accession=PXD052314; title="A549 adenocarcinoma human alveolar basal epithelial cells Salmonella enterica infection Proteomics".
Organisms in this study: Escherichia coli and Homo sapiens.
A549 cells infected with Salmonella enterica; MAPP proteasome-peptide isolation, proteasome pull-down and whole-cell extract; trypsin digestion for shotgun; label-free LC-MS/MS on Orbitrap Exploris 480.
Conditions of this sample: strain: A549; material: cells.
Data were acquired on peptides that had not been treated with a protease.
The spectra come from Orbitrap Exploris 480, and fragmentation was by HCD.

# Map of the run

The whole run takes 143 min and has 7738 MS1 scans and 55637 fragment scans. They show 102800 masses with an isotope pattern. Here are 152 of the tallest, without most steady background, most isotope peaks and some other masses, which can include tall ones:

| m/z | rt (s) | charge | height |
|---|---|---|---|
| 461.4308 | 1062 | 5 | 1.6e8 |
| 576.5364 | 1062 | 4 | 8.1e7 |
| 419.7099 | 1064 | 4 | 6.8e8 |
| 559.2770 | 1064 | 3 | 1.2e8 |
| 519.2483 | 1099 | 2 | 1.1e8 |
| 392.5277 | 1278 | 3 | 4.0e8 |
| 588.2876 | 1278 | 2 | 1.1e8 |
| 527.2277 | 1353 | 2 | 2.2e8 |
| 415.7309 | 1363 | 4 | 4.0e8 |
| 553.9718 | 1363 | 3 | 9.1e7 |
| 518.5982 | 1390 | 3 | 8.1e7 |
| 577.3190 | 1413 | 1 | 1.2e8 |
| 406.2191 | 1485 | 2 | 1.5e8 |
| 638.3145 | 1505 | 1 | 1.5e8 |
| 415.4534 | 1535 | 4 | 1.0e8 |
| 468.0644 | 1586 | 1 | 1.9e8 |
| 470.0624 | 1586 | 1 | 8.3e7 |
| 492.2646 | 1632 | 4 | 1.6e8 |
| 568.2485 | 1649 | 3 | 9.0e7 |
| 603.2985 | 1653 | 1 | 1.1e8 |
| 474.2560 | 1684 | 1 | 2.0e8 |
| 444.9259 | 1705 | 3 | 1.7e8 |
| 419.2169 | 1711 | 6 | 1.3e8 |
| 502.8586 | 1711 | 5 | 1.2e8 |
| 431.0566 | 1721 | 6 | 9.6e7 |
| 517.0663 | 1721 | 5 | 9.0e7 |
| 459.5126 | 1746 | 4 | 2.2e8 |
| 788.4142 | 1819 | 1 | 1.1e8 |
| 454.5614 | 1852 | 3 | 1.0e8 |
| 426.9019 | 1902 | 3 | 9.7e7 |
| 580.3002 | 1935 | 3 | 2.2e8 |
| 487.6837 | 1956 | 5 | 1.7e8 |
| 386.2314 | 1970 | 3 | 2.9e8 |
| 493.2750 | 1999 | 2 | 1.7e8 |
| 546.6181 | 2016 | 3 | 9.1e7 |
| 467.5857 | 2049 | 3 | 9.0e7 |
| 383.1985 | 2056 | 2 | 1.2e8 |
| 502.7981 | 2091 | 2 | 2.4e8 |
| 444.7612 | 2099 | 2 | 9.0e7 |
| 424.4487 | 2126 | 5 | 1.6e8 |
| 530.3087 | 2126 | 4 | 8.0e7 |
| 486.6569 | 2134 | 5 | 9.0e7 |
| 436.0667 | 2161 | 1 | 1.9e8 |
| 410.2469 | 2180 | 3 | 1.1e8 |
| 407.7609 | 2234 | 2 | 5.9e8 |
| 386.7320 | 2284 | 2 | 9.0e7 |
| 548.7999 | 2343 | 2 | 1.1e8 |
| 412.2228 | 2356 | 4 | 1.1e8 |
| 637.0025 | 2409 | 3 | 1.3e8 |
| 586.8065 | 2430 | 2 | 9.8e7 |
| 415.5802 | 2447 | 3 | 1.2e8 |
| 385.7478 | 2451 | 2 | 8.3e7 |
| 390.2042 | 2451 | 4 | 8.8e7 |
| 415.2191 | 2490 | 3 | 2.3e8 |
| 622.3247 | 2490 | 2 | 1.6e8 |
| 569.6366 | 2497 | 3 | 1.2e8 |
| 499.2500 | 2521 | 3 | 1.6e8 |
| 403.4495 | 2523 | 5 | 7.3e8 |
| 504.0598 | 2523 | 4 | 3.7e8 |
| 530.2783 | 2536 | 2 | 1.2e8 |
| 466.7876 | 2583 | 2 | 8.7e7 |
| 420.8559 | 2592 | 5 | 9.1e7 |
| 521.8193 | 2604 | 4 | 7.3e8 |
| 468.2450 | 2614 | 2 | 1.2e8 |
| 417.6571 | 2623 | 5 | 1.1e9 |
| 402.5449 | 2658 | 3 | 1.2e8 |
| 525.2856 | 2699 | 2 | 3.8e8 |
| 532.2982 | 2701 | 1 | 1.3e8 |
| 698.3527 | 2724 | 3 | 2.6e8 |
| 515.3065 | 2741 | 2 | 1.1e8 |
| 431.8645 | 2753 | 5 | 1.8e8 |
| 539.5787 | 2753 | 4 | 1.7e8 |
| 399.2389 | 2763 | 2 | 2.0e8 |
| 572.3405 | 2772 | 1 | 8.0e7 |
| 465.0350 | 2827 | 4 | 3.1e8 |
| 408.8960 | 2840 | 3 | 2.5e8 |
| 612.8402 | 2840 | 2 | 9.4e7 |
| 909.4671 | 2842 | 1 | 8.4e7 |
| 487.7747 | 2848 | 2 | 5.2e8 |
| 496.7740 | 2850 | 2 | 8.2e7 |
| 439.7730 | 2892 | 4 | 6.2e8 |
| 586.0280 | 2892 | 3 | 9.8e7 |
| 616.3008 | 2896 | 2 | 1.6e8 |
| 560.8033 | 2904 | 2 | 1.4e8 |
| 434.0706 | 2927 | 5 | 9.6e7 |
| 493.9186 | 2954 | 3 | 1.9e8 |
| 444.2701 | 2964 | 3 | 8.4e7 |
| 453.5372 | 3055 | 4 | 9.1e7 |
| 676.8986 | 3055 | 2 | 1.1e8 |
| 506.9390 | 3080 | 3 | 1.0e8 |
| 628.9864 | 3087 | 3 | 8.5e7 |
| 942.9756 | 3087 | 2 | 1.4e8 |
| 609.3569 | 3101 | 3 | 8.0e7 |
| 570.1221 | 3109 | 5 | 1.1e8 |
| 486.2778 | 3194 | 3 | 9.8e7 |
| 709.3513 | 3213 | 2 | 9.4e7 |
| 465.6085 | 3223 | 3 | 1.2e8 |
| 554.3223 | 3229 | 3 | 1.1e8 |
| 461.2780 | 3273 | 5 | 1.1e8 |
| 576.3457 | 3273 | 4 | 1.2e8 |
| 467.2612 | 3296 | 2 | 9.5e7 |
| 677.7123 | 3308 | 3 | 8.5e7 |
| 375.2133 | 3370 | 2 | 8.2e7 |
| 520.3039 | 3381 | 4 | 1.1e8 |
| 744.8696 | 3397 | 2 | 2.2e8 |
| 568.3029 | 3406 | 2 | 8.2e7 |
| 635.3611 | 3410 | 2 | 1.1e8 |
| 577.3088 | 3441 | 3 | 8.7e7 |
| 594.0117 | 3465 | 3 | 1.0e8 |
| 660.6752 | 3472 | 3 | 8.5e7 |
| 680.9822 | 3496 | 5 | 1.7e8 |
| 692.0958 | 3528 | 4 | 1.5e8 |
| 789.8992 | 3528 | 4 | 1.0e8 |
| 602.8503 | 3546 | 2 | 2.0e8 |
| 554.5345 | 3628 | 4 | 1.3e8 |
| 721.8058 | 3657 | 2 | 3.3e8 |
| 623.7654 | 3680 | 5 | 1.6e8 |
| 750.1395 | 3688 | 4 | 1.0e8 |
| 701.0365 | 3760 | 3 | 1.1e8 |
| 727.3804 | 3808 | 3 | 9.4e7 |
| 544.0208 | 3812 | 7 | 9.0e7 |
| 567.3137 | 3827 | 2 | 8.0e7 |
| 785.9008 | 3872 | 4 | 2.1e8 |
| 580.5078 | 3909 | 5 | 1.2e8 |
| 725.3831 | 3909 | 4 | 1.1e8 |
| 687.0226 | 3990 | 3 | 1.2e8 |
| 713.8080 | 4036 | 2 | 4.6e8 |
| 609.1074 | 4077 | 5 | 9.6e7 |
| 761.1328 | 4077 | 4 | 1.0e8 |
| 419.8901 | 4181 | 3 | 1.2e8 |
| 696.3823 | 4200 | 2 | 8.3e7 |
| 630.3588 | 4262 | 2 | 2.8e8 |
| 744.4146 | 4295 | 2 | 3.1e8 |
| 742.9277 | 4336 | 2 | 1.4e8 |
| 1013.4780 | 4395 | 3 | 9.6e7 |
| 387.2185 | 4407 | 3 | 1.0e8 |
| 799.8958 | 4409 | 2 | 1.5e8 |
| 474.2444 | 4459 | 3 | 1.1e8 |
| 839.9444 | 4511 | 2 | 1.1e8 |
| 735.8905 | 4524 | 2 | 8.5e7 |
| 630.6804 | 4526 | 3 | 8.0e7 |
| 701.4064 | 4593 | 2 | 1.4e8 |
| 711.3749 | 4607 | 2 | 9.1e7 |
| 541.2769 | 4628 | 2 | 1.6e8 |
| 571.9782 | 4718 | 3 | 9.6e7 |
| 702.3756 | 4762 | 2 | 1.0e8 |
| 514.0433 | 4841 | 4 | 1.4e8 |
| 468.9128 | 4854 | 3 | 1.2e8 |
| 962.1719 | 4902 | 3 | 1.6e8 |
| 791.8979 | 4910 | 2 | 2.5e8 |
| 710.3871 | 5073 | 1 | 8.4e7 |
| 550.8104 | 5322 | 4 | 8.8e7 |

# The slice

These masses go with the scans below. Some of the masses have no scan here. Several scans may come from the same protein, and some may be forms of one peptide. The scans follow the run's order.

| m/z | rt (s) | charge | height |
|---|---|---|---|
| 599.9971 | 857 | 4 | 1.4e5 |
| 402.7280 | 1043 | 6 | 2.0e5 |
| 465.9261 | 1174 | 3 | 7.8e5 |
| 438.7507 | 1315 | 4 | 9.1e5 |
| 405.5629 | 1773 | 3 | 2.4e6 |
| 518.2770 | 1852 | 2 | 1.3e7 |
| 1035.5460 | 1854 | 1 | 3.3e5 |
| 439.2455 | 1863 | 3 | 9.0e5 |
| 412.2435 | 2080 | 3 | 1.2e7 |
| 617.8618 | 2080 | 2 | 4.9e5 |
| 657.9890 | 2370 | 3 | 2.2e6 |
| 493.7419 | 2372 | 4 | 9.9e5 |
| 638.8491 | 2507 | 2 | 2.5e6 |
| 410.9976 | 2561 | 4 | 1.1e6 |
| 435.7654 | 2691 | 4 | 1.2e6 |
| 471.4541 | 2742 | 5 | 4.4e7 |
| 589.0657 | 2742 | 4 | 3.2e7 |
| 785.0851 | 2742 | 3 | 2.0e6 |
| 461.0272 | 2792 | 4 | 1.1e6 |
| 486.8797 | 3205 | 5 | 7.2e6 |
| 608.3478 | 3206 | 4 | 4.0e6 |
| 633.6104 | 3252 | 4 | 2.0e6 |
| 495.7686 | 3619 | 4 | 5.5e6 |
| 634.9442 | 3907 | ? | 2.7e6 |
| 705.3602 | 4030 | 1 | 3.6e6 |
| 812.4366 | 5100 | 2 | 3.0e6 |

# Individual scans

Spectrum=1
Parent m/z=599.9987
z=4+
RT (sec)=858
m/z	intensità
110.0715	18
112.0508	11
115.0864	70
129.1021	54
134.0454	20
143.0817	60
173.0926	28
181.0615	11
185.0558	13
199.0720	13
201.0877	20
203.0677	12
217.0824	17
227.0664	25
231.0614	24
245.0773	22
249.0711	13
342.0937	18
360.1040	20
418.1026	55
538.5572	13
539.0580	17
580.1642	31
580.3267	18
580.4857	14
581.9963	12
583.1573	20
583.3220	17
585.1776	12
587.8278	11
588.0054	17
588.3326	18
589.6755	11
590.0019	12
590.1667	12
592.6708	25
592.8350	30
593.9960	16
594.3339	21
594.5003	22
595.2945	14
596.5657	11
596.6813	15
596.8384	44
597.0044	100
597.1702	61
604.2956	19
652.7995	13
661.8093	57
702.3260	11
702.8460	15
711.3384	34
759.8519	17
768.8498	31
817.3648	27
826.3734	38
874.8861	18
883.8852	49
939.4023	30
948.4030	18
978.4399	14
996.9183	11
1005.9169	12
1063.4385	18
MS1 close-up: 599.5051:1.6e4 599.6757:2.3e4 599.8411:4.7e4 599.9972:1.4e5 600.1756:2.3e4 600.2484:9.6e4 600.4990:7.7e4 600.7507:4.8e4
Ion assignments:
134.0454  y1
249.0711  y2
978.4399  y8
604.2956  y10^2
661.8093  y11^2
711.3384  y12^2
768.8498  y13^2
826.3734  y14^2
883.8852  y15^2
948.4030  y16^2
1005.9169  y17^2
1063.4385  y18^2
143.0817  b2
231.0614  y2-H2O
360.1040  y3-H2O
595.2945  y10-H2O^2
652.7995  y11-H2O^2
759.8519  y13-H2O^2
817.3648  y14-H2O^2
874.8861  y15-H2O^2
939.4023  y16-H2O^2
996.9183  y17-H2O^2
115.0864  a2
173.0926  int. AE-CO
199.0720  int. DT-H2O
201.0877  int. AE
217.0824  int. DT
227.0664  int. ED-H2O
245.0773  int. ED
Call: AAEDDEDDDVDTKKQKTDEDD, 0.99

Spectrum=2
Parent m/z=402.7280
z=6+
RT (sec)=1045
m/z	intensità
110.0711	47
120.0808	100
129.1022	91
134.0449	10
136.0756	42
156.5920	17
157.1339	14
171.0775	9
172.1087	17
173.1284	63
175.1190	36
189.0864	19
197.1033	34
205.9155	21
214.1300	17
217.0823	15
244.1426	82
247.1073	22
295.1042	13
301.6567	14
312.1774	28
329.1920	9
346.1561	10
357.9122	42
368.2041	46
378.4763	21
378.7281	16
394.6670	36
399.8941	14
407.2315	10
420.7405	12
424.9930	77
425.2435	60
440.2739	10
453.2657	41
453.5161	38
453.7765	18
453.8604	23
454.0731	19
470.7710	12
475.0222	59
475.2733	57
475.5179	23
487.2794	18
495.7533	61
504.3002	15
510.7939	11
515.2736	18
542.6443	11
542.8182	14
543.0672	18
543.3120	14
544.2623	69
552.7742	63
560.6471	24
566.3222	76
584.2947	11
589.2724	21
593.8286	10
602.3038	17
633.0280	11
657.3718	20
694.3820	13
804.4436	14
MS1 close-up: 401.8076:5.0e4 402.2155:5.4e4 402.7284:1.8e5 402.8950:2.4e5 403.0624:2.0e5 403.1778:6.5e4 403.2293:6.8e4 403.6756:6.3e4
Ion assignments:
175.1190  y1
312.1774  y2
156.5920  y2^2
440.2739  y3
504.3002  y13^3
542.6443  y14^3
566.3222  y15^3
633.0280  y17^3
214.1300  b2
368.2041  b4
515.2736  b5
602.3038  b6
301.6567  b6^2
657.3718  b12^2
543.3120  b15^3
197.1033  b2-NH3
584.2947  b6-H2O
487.2794  a5
399.8941  prec-NH3^6
804.4436  prec^3
110.0711  imm(H)
120.0808  imm(F)
Call: GRPGFSIADKKRRTGCIGAKHR, 0.99

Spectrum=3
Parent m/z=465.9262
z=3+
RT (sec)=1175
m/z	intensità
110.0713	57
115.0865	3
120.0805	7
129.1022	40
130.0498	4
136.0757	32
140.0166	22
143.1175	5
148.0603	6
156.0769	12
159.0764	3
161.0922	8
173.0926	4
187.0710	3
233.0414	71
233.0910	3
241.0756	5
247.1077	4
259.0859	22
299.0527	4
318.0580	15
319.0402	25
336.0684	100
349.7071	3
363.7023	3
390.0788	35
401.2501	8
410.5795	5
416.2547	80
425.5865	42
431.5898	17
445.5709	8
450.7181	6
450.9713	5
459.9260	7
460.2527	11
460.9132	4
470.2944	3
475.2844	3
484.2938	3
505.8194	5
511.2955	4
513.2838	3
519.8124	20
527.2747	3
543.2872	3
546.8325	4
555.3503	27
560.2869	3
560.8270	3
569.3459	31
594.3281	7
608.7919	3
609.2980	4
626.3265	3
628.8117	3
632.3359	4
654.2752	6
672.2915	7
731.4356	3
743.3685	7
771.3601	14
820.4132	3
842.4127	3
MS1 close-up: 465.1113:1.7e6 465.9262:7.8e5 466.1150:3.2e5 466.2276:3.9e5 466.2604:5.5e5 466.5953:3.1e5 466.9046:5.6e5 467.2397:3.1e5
Ion assignments:
259.0859  y2
363.7023  b6^2
484.2938  b8^2
519.8124  b9^2
569.3459  b10^2
241.0756  y2-H2O
475.2844  b8-H2O^2
511.2955  b9-NH3^2
560.8270  b10-NH3^2
143.1175  a2
459.9260  prec-H2O^3
460.2527  prec-NH3^3
110.0713  imm(H)
Call: GIRRNEKIAVHC, 0.90

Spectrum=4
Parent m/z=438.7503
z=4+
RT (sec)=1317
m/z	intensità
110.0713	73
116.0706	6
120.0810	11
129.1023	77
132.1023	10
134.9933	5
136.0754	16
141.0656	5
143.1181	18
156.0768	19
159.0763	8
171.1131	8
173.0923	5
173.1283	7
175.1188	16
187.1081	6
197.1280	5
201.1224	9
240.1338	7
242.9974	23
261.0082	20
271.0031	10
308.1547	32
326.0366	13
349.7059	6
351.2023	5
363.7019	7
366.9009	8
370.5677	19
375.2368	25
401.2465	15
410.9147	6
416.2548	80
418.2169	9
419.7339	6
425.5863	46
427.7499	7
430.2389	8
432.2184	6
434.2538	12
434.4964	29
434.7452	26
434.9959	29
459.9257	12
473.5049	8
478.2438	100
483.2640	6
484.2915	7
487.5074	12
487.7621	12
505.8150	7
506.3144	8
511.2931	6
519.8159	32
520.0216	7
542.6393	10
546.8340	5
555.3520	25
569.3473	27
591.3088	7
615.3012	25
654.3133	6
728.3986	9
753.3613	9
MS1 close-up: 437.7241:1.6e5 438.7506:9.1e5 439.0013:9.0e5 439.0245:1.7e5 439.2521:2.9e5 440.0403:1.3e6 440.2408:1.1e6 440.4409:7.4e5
Compared with scan 3, the neutral mass is about 356.22 Da heavier. Shared peaks include that scan's b6^2, b8^2, b9^2 and b10^2. Shifted by that mass: scan 3's y2 to 615.3012 (y5 here).
Ion assignments:
175.1188  y1
375.2368  y3
478.2438  y4
615.3012  y5
308.1547  y5^2
171.1131  b2
363.7019  b6^2
427.7499  b7^2
484.2915  b8^2
519.8159  b9^2
569.3473  b10^2
425.5863  b11^3
459.9257  b12^3
511.2931  b9-NH3^2
143.1181  a2
434.2538  prec-H2O^4
434.4964  prec-NH3^4
173.1283  int. TV-CO
201.1224  int. TV
110.0713  imm(H)
434.7452  prec-NH3^4 iso1
434.9959  prec-NH3^4 iso2
Call: GIRRNEKIAVHCTVR, 0.99

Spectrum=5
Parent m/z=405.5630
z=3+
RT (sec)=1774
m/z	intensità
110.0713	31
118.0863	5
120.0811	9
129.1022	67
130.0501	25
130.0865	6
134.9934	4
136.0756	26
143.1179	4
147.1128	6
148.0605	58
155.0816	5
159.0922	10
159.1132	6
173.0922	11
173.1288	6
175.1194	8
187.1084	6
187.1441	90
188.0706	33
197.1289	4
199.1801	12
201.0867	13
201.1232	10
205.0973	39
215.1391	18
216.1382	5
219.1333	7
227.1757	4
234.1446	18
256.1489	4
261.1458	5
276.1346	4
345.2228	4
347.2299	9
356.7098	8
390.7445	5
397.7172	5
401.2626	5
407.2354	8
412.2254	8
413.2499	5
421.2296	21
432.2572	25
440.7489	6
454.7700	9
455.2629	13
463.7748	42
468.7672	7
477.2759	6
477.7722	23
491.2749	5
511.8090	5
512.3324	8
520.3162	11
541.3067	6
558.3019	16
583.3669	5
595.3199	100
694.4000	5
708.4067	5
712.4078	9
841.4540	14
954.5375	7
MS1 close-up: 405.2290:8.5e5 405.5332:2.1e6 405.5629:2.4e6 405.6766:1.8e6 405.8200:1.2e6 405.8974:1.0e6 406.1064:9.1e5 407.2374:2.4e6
Ion assignments:
148.0605  y1
261.1458  y2
558.3019  y10^2
512.3324  b5
583.3669  b6
712.4078  b7
356.7098  b7^2
841.4540  b8
421.2296  b8^2
954.5375  b9
477.7722  b9^2
130.0501  y1-H2O
120.0811  b2-NH3^2
694.4000  b7-H2O
412.2254  b8-H2O^2
468.7672  b9-H2O^2
Call: VRGAKAEEILE, 0.99

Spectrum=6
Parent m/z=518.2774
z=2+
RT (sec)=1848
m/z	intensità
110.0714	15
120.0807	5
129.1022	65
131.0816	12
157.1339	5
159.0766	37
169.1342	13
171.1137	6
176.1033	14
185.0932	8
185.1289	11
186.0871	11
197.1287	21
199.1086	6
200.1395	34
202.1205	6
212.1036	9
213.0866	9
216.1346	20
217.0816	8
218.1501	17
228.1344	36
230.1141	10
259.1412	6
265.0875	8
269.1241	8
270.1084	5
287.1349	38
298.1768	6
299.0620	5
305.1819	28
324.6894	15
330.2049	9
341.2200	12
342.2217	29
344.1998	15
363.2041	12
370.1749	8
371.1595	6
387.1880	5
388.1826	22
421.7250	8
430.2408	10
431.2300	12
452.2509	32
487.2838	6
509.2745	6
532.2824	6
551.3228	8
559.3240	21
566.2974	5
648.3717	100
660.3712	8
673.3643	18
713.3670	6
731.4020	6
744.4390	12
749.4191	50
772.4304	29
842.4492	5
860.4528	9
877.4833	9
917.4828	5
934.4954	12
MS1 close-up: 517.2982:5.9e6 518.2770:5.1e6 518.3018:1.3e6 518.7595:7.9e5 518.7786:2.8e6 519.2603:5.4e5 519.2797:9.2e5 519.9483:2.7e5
Ion assignments:
218.1501  y2
305.1819  y3
452.2509  y4
551.3228  y5
648.3717  y6
324.6894  y6^2
749.4191  y7
877.4833  y8
934.4954  y9
159.0766  b2
287.1349  b3
388.1826  b4
200.1395  y2-H2O
731.4020  y7-H2O
860.4528  y8-NH3
430.2408  y8-H2O^2
269.1241  b3-H2O
270.1084  b3-NH3
370.1749  b4-H2O
371.1595  b4-NH3
566.2974  b6-H2O
713.3670  b7-H2O
131.0816  a2
259.1412  a3
509.2745  prec-H2O^2
169.1342  int. PV-CO
171.1137  int. TP-CO
186.0871  int. GQ
197.1287  int. PV
199.1086  int. TP
202.1205  int. QT-CO
212.1036  int. QT-H2O
216.1346  int. SK
230.1141  int. QT
298.1768  int. TPV
344.1998  int. PVF
363.2041  int. FSK
431.2300  int. PVFS
559.3240  int. PVFSK
120.0807  imm(F)
Call: TGQTPVFSKA, 0.99

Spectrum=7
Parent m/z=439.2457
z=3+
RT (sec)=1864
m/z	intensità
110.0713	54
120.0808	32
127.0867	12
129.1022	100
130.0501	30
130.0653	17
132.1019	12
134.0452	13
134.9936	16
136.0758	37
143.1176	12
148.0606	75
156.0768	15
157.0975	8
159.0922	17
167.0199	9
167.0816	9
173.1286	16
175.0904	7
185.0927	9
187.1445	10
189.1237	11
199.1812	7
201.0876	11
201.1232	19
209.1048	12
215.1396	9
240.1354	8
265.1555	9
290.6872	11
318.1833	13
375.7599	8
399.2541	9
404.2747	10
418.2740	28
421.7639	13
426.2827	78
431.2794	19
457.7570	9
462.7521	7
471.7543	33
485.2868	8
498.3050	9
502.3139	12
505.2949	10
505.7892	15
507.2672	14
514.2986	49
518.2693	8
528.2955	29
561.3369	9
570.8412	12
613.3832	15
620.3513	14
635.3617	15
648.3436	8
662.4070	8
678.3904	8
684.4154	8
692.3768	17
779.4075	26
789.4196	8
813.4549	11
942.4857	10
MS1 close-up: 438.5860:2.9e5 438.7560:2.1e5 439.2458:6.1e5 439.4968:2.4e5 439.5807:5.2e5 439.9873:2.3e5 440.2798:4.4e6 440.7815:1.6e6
Against scan 5, this peptide measures about 101.05 Da heavier. Shared peaks include scan 5's y1. Shifted by that mass, divided by the ion's charge: that scan's b5 to 613.3832 (b6 here), b6 to 684.4154 (b7 here), b7 to 813.4549 (b8 here), b8^2 to 471.7543 (b9^2 here), b9^2 to 528.2955 (b10^2 here).
Ion assignments:
148.0606  y1
201.1232  b2
485.2868  b5
613.3832  b6
684.4154  b7
813.4549  b8
471.7543  b9^2
528.2955  b10^2
130.0501  y1-H2O
462.7521  b9-H2O^2
173.1286  a2
Call: TVRGAKAEEILE, 0.99

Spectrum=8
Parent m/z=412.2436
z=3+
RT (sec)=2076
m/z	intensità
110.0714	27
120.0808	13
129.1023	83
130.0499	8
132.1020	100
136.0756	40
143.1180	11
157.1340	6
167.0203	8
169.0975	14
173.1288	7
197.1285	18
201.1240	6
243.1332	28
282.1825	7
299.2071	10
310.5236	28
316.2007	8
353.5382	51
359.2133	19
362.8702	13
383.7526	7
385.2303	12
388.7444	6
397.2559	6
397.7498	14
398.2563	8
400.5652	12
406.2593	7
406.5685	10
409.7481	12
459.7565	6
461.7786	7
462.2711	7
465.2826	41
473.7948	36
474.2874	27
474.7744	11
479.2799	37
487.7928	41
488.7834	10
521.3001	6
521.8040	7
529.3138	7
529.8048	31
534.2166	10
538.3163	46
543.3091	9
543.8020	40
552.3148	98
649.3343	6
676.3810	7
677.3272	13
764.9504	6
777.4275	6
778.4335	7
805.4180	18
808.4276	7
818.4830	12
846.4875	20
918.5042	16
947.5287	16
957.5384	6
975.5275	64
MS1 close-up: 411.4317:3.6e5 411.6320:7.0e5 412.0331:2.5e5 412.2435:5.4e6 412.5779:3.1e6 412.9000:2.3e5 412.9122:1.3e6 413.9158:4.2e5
Ion assignments:
132.1020  y1
808.4276  y6
299.2071  b3
406.2593  b7^2
487.7928  b8^2
552.3148  b9^2
243.1332  y2-H2O
918.5042  y7-H2O
459.7565  y7-H2O^2
169.0975  b2-NH3
282.1825  b3-NH3
397.2559  b7-H2O^2
397.7498  b7-NH3^2
479.2799  b8-NH3^2
543.3091  b9-H2O^2
543.8020  b9-NH3^2
406.5685  prec-NH3^3
136.0756  imm(Y)
Call: KGLKVREYEL, 0.99

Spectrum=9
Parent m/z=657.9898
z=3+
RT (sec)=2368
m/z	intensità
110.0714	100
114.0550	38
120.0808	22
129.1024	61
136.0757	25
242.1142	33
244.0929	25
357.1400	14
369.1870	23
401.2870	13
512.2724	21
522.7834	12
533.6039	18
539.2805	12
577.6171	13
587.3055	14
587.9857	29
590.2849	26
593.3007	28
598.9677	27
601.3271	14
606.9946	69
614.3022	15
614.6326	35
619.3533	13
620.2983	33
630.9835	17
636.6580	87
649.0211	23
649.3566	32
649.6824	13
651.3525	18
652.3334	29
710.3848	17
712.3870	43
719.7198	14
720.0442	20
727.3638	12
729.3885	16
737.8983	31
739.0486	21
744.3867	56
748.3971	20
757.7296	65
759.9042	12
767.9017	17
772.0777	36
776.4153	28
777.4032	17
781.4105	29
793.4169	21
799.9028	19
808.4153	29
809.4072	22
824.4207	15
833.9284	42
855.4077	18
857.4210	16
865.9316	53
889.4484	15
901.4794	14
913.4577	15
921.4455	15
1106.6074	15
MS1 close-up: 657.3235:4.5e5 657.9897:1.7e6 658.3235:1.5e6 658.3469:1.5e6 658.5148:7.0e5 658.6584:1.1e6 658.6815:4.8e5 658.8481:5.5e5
Ion assignments:
401.2870  y3
522.7834  y8^2
587.3055  y9^2
651.3525  y10^2
744.3867  y12^2
808.4153  y13^2
539.2805  y13^3
865.9316  y14^2
577.6171  y14^3
114.0550  b1
242.1142  b2
357.1400  b3
619.3533  y10-CH4SO^2
712.3870  y12-CH4SO^2
776.4153  y13-CH4SO^2
799.9028  y13-NH3^2
833.9284  y14-CH4SO^2
857.4210  y14-NH3^2
921.4455  y15-NH3^2
636.6580  prec-CH4SO^3
Call: [+42.0106]-AQDQGEKENPM[+15.9949]RELRI, 0.99

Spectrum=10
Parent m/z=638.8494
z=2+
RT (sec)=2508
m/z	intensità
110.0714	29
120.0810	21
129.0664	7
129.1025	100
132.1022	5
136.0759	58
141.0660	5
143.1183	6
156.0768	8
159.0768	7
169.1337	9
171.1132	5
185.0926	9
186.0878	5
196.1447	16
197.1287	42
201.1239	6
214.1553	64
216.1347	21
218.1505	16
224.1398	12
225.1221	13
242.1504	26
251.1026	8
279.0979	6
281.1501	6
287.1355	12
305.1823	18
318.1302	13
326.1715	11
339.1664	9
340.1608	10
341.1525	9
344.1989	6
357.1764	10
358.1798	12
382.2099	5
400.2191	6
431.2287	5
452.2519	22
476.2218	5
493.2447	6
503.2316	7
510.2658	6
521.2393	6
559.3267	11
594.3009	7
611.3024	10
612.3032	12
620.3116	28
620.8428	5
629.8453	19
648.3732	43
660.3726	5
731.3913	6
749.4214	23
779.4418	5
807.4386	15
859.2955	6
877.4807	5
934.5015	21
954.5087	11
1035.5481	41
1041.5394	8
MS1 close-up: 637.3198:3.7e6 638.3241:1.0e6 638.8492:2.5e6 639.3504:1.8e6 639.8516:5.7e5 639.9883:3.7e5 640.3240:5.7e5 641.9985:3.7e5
Relative to scan 6, the neutral mass is about 241.14 Da heavier. Shared peaks include scan 6's y2, y3, y4, y6, y7, y8 and y9. Shifted by that mass: that scan's b2 to 400.2191 (b4 here).
Ion assignments:
218.1505  y2
305.1823  y3
452.2519  y4
648.3732  y6
749.4214  y7
877.4807  y8
934.5015  y9
1035.5481  y10
242.1504  b2
400.2191  b4
201.1239  y2-NH3
224.1398  b2-H2O
225.1221  b2-NH3
326.1715  b3-NH3
382.2099  b4-H2O
510.2658  b5-H2O
612.3032  b6-NH3
807.4386  b8-H2O
954.5087  b9-H2O
1041.5394  b10-H2O
214.1553  a2
629.8453  prec-H2O^2
141.0660  int. TG-H2O
159.0768  int. TG
169.1337  int. PV-CO
186.0878  int. GQ
197.1287  int. PV
216.1347  int. SK
287.1355  int. TGQ
344.1989  int. PVF
431.2287  int. PVFS
559.3267  int. PVFSK
120.0810  imm(F)
Call: QLTGQTPVFSKA, 0.99

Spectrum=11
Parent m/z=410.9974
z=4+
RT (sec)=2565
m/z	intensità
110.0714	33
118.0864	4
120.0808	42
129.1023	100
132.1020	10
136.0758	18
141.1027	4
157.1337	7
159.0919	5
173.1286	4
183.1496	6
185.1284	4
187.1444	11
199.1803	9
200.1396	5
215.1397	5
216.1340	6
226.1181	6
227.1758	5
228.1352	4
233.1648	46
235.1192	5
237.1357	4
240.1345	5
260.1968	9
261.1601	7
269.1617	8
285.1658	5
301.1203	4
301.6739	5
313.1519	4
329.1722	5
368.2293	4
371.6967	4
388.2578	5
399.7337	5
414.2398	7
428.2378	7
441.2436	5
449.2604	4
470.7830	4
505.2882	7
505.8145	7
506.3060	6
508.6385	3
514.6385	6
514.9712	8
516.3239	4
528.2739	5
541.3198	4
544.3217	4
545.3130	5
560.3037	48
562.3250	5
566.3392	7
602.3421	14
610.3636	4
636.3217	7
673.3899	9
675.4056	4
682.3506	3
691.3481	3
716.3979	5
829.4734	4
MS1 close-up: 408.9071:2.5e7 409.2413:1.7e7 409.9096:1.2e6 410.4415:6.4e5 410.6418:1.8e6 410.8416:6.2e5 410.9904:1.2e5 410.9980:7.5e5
Ion assignments:
118.0864  y1
285.1658  b3
371.6967  b7^2
428.2378  b8^2
508.6385  b14^3
505.8145  y9-H2O^2
506.3060  y9-NH3^2
Call: RGAKAEEILEKGLKV, 0.85 / other, 0.15
Probable second peptide in the scan: SKSNKPIHTIILNPHVHL, charge 5, m/z 410.44; its peaks: y1 132.1020, b2 216.1340, y2 269.1617, y3 368.2293, y4 505.2882, y5 602.3421, y7 829.4734

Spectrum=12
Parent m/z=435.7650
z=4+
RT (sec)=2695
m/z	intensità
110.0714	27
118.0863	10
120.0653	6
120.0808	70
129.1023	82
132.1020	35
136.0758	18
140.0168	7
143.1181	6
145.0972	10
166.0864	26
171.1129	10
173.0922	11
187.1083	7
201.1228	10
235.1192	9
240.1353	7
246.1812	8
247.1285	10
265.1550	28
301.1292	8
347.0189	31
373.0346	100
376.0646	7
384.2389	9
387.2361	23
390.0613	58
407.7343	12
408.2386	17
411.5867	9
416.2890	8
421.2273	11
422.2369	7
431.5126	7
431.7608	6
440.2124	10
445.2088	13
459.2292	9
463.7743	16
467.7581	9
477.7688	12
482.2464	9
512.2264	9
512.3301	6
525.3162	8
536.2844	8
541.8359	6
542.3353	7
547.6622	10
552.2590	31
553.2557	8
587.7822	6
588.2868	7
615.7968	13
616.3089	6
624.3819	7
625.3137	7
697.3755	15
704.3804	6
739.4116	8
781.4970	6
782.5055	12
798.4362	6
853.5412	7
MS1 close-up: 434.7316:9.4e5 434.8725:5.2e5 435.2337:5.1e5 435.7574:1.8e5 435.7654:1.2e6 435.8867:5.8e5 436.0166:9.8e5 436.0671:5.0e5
Against scan 11, this peptide measures about 99.07 Da heavier. Recurring here: scan 11's y1. Shifted by that mass, divided by the ion's charge: that scan's b3 to 384.2389 (b4 here), b7^2 to 421.2273 (b8^2 here), b8^2 to 477.7688 (b9^2 here).
Ion assignments:
118.0863  y1
246.1812  y2
416.2890  y4
547.6622  y15^3
384.2389  b4
512.3301  b5
421.2273  b8^2
477.7688  b9^2
120.0808  b2-NH3^2
525.3162  b10-H2O^2
739.4116  b14-NH3^2
431.5126  prec-NH3^4
431.7608  prec-NH3^4 iso1
Call: VRGAKAEEILEKGLKV, 0.99

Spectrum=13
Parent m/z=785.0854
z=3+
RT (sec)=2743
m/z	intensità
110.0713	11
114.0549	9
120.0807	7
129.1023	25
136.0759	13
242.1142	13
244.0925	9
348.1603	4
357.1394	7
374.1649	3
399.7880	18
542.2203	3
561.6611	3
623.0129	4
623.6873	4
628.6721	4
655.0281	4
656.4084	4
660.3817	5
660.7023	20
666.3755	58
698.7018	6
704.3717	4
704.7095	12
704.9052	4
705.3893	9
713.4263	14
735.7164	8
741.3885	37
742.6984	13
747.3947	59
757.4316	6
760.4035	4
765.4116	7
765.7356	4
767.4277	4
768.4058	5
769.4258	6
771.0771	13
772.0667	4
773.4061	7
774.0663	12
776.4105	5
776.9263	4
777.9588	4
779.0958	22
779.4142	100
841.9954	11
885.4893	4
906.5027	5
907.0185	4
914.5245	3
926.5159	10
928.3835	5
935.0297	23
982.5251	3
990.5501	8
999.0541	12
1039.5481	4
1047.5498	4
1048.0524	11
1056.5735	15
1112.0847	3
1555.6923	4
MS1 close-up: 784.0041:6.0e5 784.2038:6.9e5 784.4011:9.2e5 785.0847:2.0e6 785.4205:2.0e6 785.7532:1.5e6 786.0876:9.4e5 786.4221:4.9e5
Relative to scan 9, the neutral mass is about 381.29 Da heavier. The peaks in common include that scan's b1, b2 and b3. Shifted by that mass, divided by the ion's charge: scan 9's y8^2 to 713.4263 (y11^2 here), y9^2 to 777.9588 (y12^2 here), y10^2 to 841.9954 (y13^2 here), y12^2 to 935.0297 (y15^2 here), y13^2 to 999.0541 (y16^2 here).
Ion assignments:
399.7880  y6^2
656.4084  y10^2
713.4263  y11^2
777.9588  y12^2
841.9954  y13^2
906.5027  y14^2
935.0297  y15^2
999.0541  y16^2
666.3755  y16^3
1056.5735  y17^2
114.0549  b1
242.1142  b2
357.1394  b3
542.2203  b5
1555.6923  b13
704.9052  y11-NH3^2
769.4258  y12-NH3^2
926.5159  y15-NH3^2
990.5501  y16-NH3^2
1048.0524  y17-NH3^2
1112.0847  y18-NH3^2
779.0958  prec-H2O^3
779.4142  prec-NH3^3
244.0925  int. QD
Call: [+42.0106]-AQDQGEKENPMRELRIRKL, 0.99

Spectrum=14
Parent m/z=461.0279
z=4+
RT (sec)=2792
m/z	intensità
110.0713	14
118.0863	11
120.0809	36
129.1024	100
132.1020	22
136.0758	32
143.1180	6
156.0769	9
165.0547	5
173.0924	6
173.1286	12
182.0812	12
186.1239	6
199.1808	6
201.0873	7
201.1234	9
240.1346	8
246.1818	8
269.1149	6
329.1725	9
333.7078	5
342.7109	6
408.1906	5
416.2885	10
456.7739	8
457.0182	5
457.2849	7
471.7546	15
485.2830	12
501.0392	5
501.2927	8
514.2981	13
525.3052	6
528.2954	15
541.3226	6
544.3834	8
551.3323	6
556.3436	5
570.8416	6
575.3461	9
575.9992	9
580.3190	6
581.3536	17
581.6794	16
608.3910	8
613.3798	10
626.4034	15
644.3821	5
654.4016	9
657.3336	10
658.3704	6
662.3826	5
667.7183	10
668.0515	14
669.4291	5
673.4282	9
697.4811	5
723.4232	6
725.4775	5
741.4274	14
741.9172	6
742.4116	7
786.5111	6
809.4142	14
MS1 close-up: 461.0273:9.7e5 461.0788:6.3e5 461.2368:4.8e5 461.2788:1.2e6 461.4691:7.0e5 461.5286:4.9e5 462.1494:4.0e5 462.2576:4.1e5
Against scan 12, this peptide measures about 101.05 Da heavier. The peaks in common include that scan's y1, y2 and y4. Shifted by that mass, divided by the ion's charge: scan 12's b4 to 485.2830 (b5 here), b5 to 613.3798 (b6 here), b8^2 to 471.7546 (b9^2 here), b9^2 to 528.2954 (b10^2 here).
Ion assignments:
118.0863  y1
246.1818  y2
416.2885  y4
544.3834  y5
673.4282  y6
786.5111  y7
201.1234  b2
485.2830  b5
613.3798  b6
342.7109  b7^2
471.7546  b9^2
528.2954  b10^2
741.9172  b14^2
575.3461  b16^3
333.7078  b7-H2O^2
173.1286  a2
456.7739  prec-NH3^4
Call: TVRGAKAEEILEKGLKV, 0.99

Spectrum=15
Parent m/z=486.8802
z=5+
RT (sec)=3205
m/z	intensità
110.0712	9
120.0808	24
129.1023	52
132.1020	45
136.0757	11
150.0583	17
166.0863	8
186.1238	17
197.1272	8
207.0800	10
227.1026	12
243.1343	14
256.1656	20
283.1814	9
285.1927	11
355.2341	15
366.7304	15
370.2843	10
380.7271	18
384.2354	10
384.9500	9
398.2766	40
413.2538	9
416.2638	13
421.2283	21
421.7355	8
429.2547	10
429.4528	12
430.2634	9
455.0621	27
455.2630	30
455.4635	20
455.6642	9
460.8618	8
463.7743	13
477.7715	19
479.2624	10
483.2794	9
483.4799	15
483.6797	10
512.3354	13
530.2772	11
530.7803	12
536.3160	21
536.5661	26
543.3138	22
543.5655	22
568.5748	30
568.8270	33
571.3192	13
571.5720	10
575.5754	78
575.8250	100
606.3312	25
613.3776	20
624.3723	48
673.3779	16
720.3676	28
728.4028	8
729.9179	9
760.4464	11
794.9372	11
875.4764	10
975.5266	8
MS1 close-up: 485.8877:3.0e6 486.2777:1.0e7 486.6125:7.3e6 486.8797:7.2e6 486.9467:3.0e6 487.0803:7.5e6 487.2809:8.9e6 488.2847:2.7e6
Compared with scan 12, the neutral mass is about 690.33 Da heavier. The peaks in common include scan 12's b4, b5, b8^2 and b9^2.
Ion assignments:
132.1020  y1
455.2630  y11^3
384.2354  b4
512.3354  b5
421.2283  b8^2
477.7715  b9^2
243.1343  y2-H2O
673.3779  y11-H2O^2
729.9179  y12-H2O^2
120.0808  b2-NH3^2
283.1814  b6-H2O^2
483.2794  prec-H2O^5
483.4799  prec-NH3^5
136.0757  imm(Y)
483.6797  prec-NH3^5 iso1
Call: VRGAKAEEILEKGLKVREYEL, 0.90
Probable second peptide in the scan: GKVIPELNGKLTGM, charge 3, m/z 486.28; its peaks: y1 150.0583, b2 186.1238, y2 207.0800, b3 285.1927, b4 398.2766, y6 606.3312, b6 624.3723, y7 720.3676

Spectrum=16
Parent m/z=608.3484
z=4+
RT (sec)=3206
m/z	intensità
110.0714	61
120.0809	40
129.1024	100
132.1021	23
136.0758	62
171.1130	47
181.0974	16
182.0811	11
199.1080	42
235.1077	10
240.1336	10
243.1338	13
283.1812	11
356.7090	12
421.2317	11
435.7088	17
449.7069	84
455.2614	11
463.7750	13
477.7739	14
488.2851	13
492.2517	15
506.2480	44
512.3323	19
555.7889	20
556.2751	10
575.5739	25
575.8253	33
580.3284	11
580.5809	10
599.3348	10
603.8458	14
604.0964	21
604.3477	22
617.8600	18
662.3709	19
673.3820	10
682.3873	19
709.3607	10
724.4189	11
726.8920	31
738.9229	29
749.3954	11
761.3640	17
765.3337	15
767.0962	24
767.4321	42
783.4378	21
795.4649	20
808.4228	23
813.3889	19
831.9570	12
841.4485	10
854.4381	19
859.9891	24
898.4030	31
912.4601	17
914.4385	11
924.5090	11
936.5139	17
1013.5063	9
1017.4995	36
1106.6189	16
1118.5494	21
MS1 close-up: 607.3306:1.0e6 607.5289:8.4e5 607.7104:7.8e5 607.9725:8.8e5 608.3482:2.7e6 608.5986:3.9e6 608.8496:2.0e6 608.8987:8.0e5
Same neutral mass as scan 15, in a different charge state and at about the same time. Recurring here: that scan's b5, b8^2, b9^2, y1 and y11^3.
Ion assignments:
132.1021  y1
709.3607  y5
808.4228  y6
936.5139  y7
1106.6189  y9
617.8600  y10^2
682.3873  y11^2
455.2614  y11^3
738.9229  y12^2
795.4649  y13^2
859.9891  y14^2
924.5090  y15^2
512.3323  b5
356.7090  b7^2
841.4485  b8
421.2317  b8^2
477.7739  b9^2
767.0962  b20^3
243.1338  y2-H2O
673.3820  y11-H2O^2
120.0809  b2-NH3^2
283.1812  b6-H2O^2
603.8458  prec-H2O^4
604.0964  prec-NH3^4
136.0758  imm(Y)
604.3477  prec-NH3^4 iso1
767.4321  b20^3 iso1
Call: VRGAKAEEILEKGLKVREYEL, 0.99

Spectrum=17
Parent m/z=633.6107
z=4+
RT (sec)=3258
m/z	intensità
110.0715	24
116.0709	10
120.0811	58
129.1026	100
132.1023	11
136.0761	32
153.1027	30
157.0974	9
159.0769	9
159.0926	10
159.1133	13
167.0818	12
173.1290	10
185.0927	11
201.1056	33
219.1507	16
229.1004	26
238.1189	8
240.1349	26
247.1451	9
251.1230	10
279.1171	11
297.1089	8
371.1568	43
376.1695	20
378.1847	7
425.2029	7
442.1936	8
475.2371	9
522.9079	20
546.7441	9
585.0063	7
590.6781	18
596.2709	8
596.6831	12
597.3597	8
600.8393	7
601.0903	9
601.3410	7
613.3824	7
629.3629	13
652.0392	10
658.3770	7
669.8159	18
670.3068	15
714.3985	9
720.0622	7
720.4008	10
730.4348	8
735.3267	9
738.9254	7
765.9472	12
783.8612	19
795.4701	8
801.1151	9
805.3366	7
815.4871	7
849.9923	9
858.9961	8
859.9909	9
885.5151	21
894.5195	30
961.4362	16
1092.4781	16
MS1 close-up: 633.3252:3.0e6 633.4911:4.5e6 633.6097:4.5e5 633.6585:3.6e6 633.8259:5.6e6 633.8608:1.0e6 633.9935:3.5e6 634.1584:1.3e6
Relative to scan 16, this peptide measures about 101.05 Da heavier. Recurring here: that scan's y1, y12^2, y13^2 and y14^2. Shifted by that mass: that scan's b5 to 613.3824 (b6 here).
Ion assignments:
132.1023  y1
738.9254  y12^2
795.4701  y13^2
859.9909  y14^2
613.3824  b6
173.1290  a2
136.0761  imm(Y)
Call: TVRGAKAEEILEKGLKVREYEL, 0.60 / other, 0.40

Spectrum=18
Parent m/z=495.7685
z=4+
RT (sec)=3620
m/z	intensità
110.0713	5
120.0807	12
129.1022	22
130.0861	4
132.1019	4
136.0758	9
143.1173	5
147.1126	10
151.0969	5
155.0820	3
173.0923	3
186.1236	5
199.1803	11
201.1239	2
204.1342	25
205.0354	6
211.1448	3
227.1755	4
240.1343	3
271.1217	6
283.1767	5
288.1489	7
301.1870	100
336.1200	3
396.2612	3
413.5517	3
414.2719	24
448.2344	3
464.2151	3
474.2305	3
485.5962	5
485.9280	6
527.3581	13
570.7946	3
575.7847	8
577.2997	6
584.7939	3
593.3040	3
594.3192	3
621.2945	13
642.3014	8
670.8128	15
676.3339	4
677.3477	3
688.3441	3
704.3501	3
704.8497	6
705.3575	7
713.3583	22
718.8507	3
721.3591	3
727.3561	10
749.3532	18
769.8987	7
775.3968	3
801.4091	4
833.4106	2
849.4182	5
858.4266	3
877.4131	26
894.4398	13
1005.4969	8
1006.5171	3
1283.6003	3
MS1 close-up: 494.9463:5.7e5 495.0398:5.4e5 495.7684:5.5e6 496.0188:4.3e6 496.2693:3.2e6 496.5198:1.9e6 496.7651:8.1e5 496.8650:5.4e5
Ion assignments:
147.1126  y1
204.1342  y2
301.1870  y3
151.0969  y3^2
414.2719  y4
527.3581  y5
288.1489  b2
474.2305  b3
621.2945  b4
749.3532  b5
877.4131  b6
584.7939  b8^2
1283.6003  b9
642.3014  b9^2
670.8128  b10^2
727.3561  b11^2
129.1022  y1-H2O
130.0861  y1-NH3
186.1236  y2-H2O
283.1767  y3-H2O
396.2612  y4-H2O
271.1217  b2-NH3
575.7847  b8-H2O^2
593.3040  a4
721.3591  a5
849.4182  a6
155.0820  int. PG
199.1803  int. II-CO
211.1448  int. LP
227.1755  int. II
336.1200  int. YDG
464.2151  int. KYDG
120.0807  imm(F)
136.0758  imm(Y)
Call: MRWFQQKYDGIILPGK, 0.99

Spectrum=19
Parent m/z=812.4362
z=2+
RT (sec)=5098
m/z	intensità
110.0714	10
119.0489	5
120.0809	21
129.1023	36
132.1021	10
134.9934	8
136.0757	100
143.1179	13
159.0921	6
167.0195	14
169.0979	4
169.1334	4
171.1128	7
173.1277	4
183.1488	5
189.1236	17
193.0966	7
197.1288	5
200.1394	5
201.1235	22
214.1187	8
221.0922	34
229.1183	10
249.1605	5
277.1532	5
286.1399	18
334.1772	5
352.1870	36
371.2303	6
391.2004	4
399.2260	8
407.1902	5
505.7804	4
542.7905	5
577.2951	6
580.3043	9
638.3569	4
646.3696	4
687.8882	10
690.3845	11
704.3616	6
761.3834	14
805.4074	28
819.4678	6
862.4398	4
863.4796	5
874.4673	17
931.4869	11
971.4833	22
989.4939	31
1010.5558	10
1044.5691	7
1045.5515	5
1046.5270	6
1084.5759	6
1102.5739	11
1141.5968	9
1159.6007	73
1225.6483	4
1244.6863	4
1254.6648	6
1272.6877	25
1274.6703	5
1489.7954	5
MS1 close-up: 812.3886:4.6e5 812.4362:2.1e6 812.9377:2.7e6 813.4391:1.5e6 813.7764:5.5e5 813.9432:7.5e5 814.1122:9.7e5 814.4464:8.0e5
Ion assignments:
132.1021  y1
189.1236  y2
352.1870  y3
819.4678  y8
1225.6483  y11
229.1183  b2
286.1399  b3
399.2260  b4
690.3845  b6
805.4074  b7
989.4939  b9
1102.5739  b10
1159.6007  b11
580.3043  b11^2
1272.6877  b12
171.1128  y2-H2O
334.1772  y3-H2O
971.4833  b9-H2O
1084.5759  b10-H2O
542.7905  b10-H2O^2
1141.5968  b11-H2O
1254.6648  b12-H2O
201.1235  a2
371.2303  a4
1244.6863  a12
193.0966  int. YG-CO
221.0922  int. YG
249.1605  int. IY-CO
277.1532  int. IY
391.2004  int. GIYG
407.1902  int. KYD
136.0757  imm(Y)
Call: DLGIKYDPSIGIYGL, 0.99

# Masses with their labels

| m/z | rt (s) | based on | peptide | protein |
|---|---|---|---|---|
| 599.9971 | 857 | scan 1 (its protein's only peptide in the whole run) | AAEDDEDDDVDTKKQKTDEDD | PTMA (rests on one peptide) |
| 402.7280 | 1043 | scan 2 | GRPGFSIADKKRRTGCIGAKHR | RPL11 |
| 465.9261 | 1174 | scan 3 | GIRRNEKIAVHC | RPL11 |
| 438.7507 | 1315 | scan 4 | GIRRNEKIAVHCTVR | RPL11 |
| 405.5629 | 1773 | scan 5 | VRGAKAEEILE | RPL11 |
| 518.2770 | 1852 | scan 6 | TGQTPVFSKA | RPL11 |
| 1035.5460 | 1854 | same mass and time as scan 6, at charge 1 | TGQTPVFSKA | RPL11 |
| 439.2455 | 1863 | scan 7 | TVRGAKAEEILE | RPL11 |
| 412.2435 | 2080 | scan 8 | KGLKVREYEL | RPL11 |
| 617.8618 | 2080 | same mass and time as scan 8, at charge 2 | KGLKVREYEL | RPL11 |
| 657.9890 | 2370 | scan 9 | [+42.0106]-AQDQGEKENPM[+15.9949]RELRI | RPL11 |
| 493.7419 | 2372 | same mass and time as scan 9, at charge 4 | [+42.0106]-AQDQGEKENPM[+15.9949]RELRI | RPL11 |
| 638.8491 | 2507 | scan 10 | QLTGQTPVFSKA | RPL11 |
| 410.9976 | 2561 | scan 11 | RGAKAEEILEKGLKV | RPL11 |
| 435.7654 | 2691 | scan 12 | VRGAKAEEILEKGLKV | RPL11 |
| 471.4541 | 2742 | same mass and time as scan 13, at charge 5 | [+42.0106]-AQDQGEKENPMRELRIRKL | RPL11 |
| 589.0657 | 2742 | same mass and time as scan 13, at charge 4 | [+42.0106]-AQDQGEKENPMRELRIRKL | RPL11 |
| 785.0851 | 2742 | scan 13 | [+42.0106]-AQDQGEKENPMRELRIRKL | RPL11 |
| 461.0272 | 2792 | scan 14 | TVRGAKAEEILEKGLKV | RPL11 |
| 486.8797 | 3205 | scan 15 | VRGAKAEEILEKGLKVREYEL | RPL11 |
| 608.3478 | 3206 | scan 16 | VRGAKAEEILEKGLKVREYEL | RPL11 |
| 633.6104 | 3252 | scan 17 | TVRGAKAEEILEKGLKVREYEL (uncertain) | RPL11, if the peptide is right |
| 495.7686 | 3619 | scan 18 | MRWFQQKYDGIILPGK | RPL11 |
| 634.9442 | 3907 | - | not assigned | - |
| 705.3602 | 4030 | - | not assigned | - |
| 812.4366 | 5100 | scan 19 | DLGIKYDPSIGIYGL | RPL11 |

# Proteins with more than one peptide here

- Scans 2, 3, 4, 5, 6, 7, 8, 9, 10, 11, 12, 13, 14, 15, 16, 18 and 19: 16 peptides of Large ribosomal subunit protein uL5 (RPL11, P62913). These scans cover residues 2-20, 42-53, 61-94, 114-128, 135-156 and 163-178 of its 178 residues. Scan 17 may belong here too.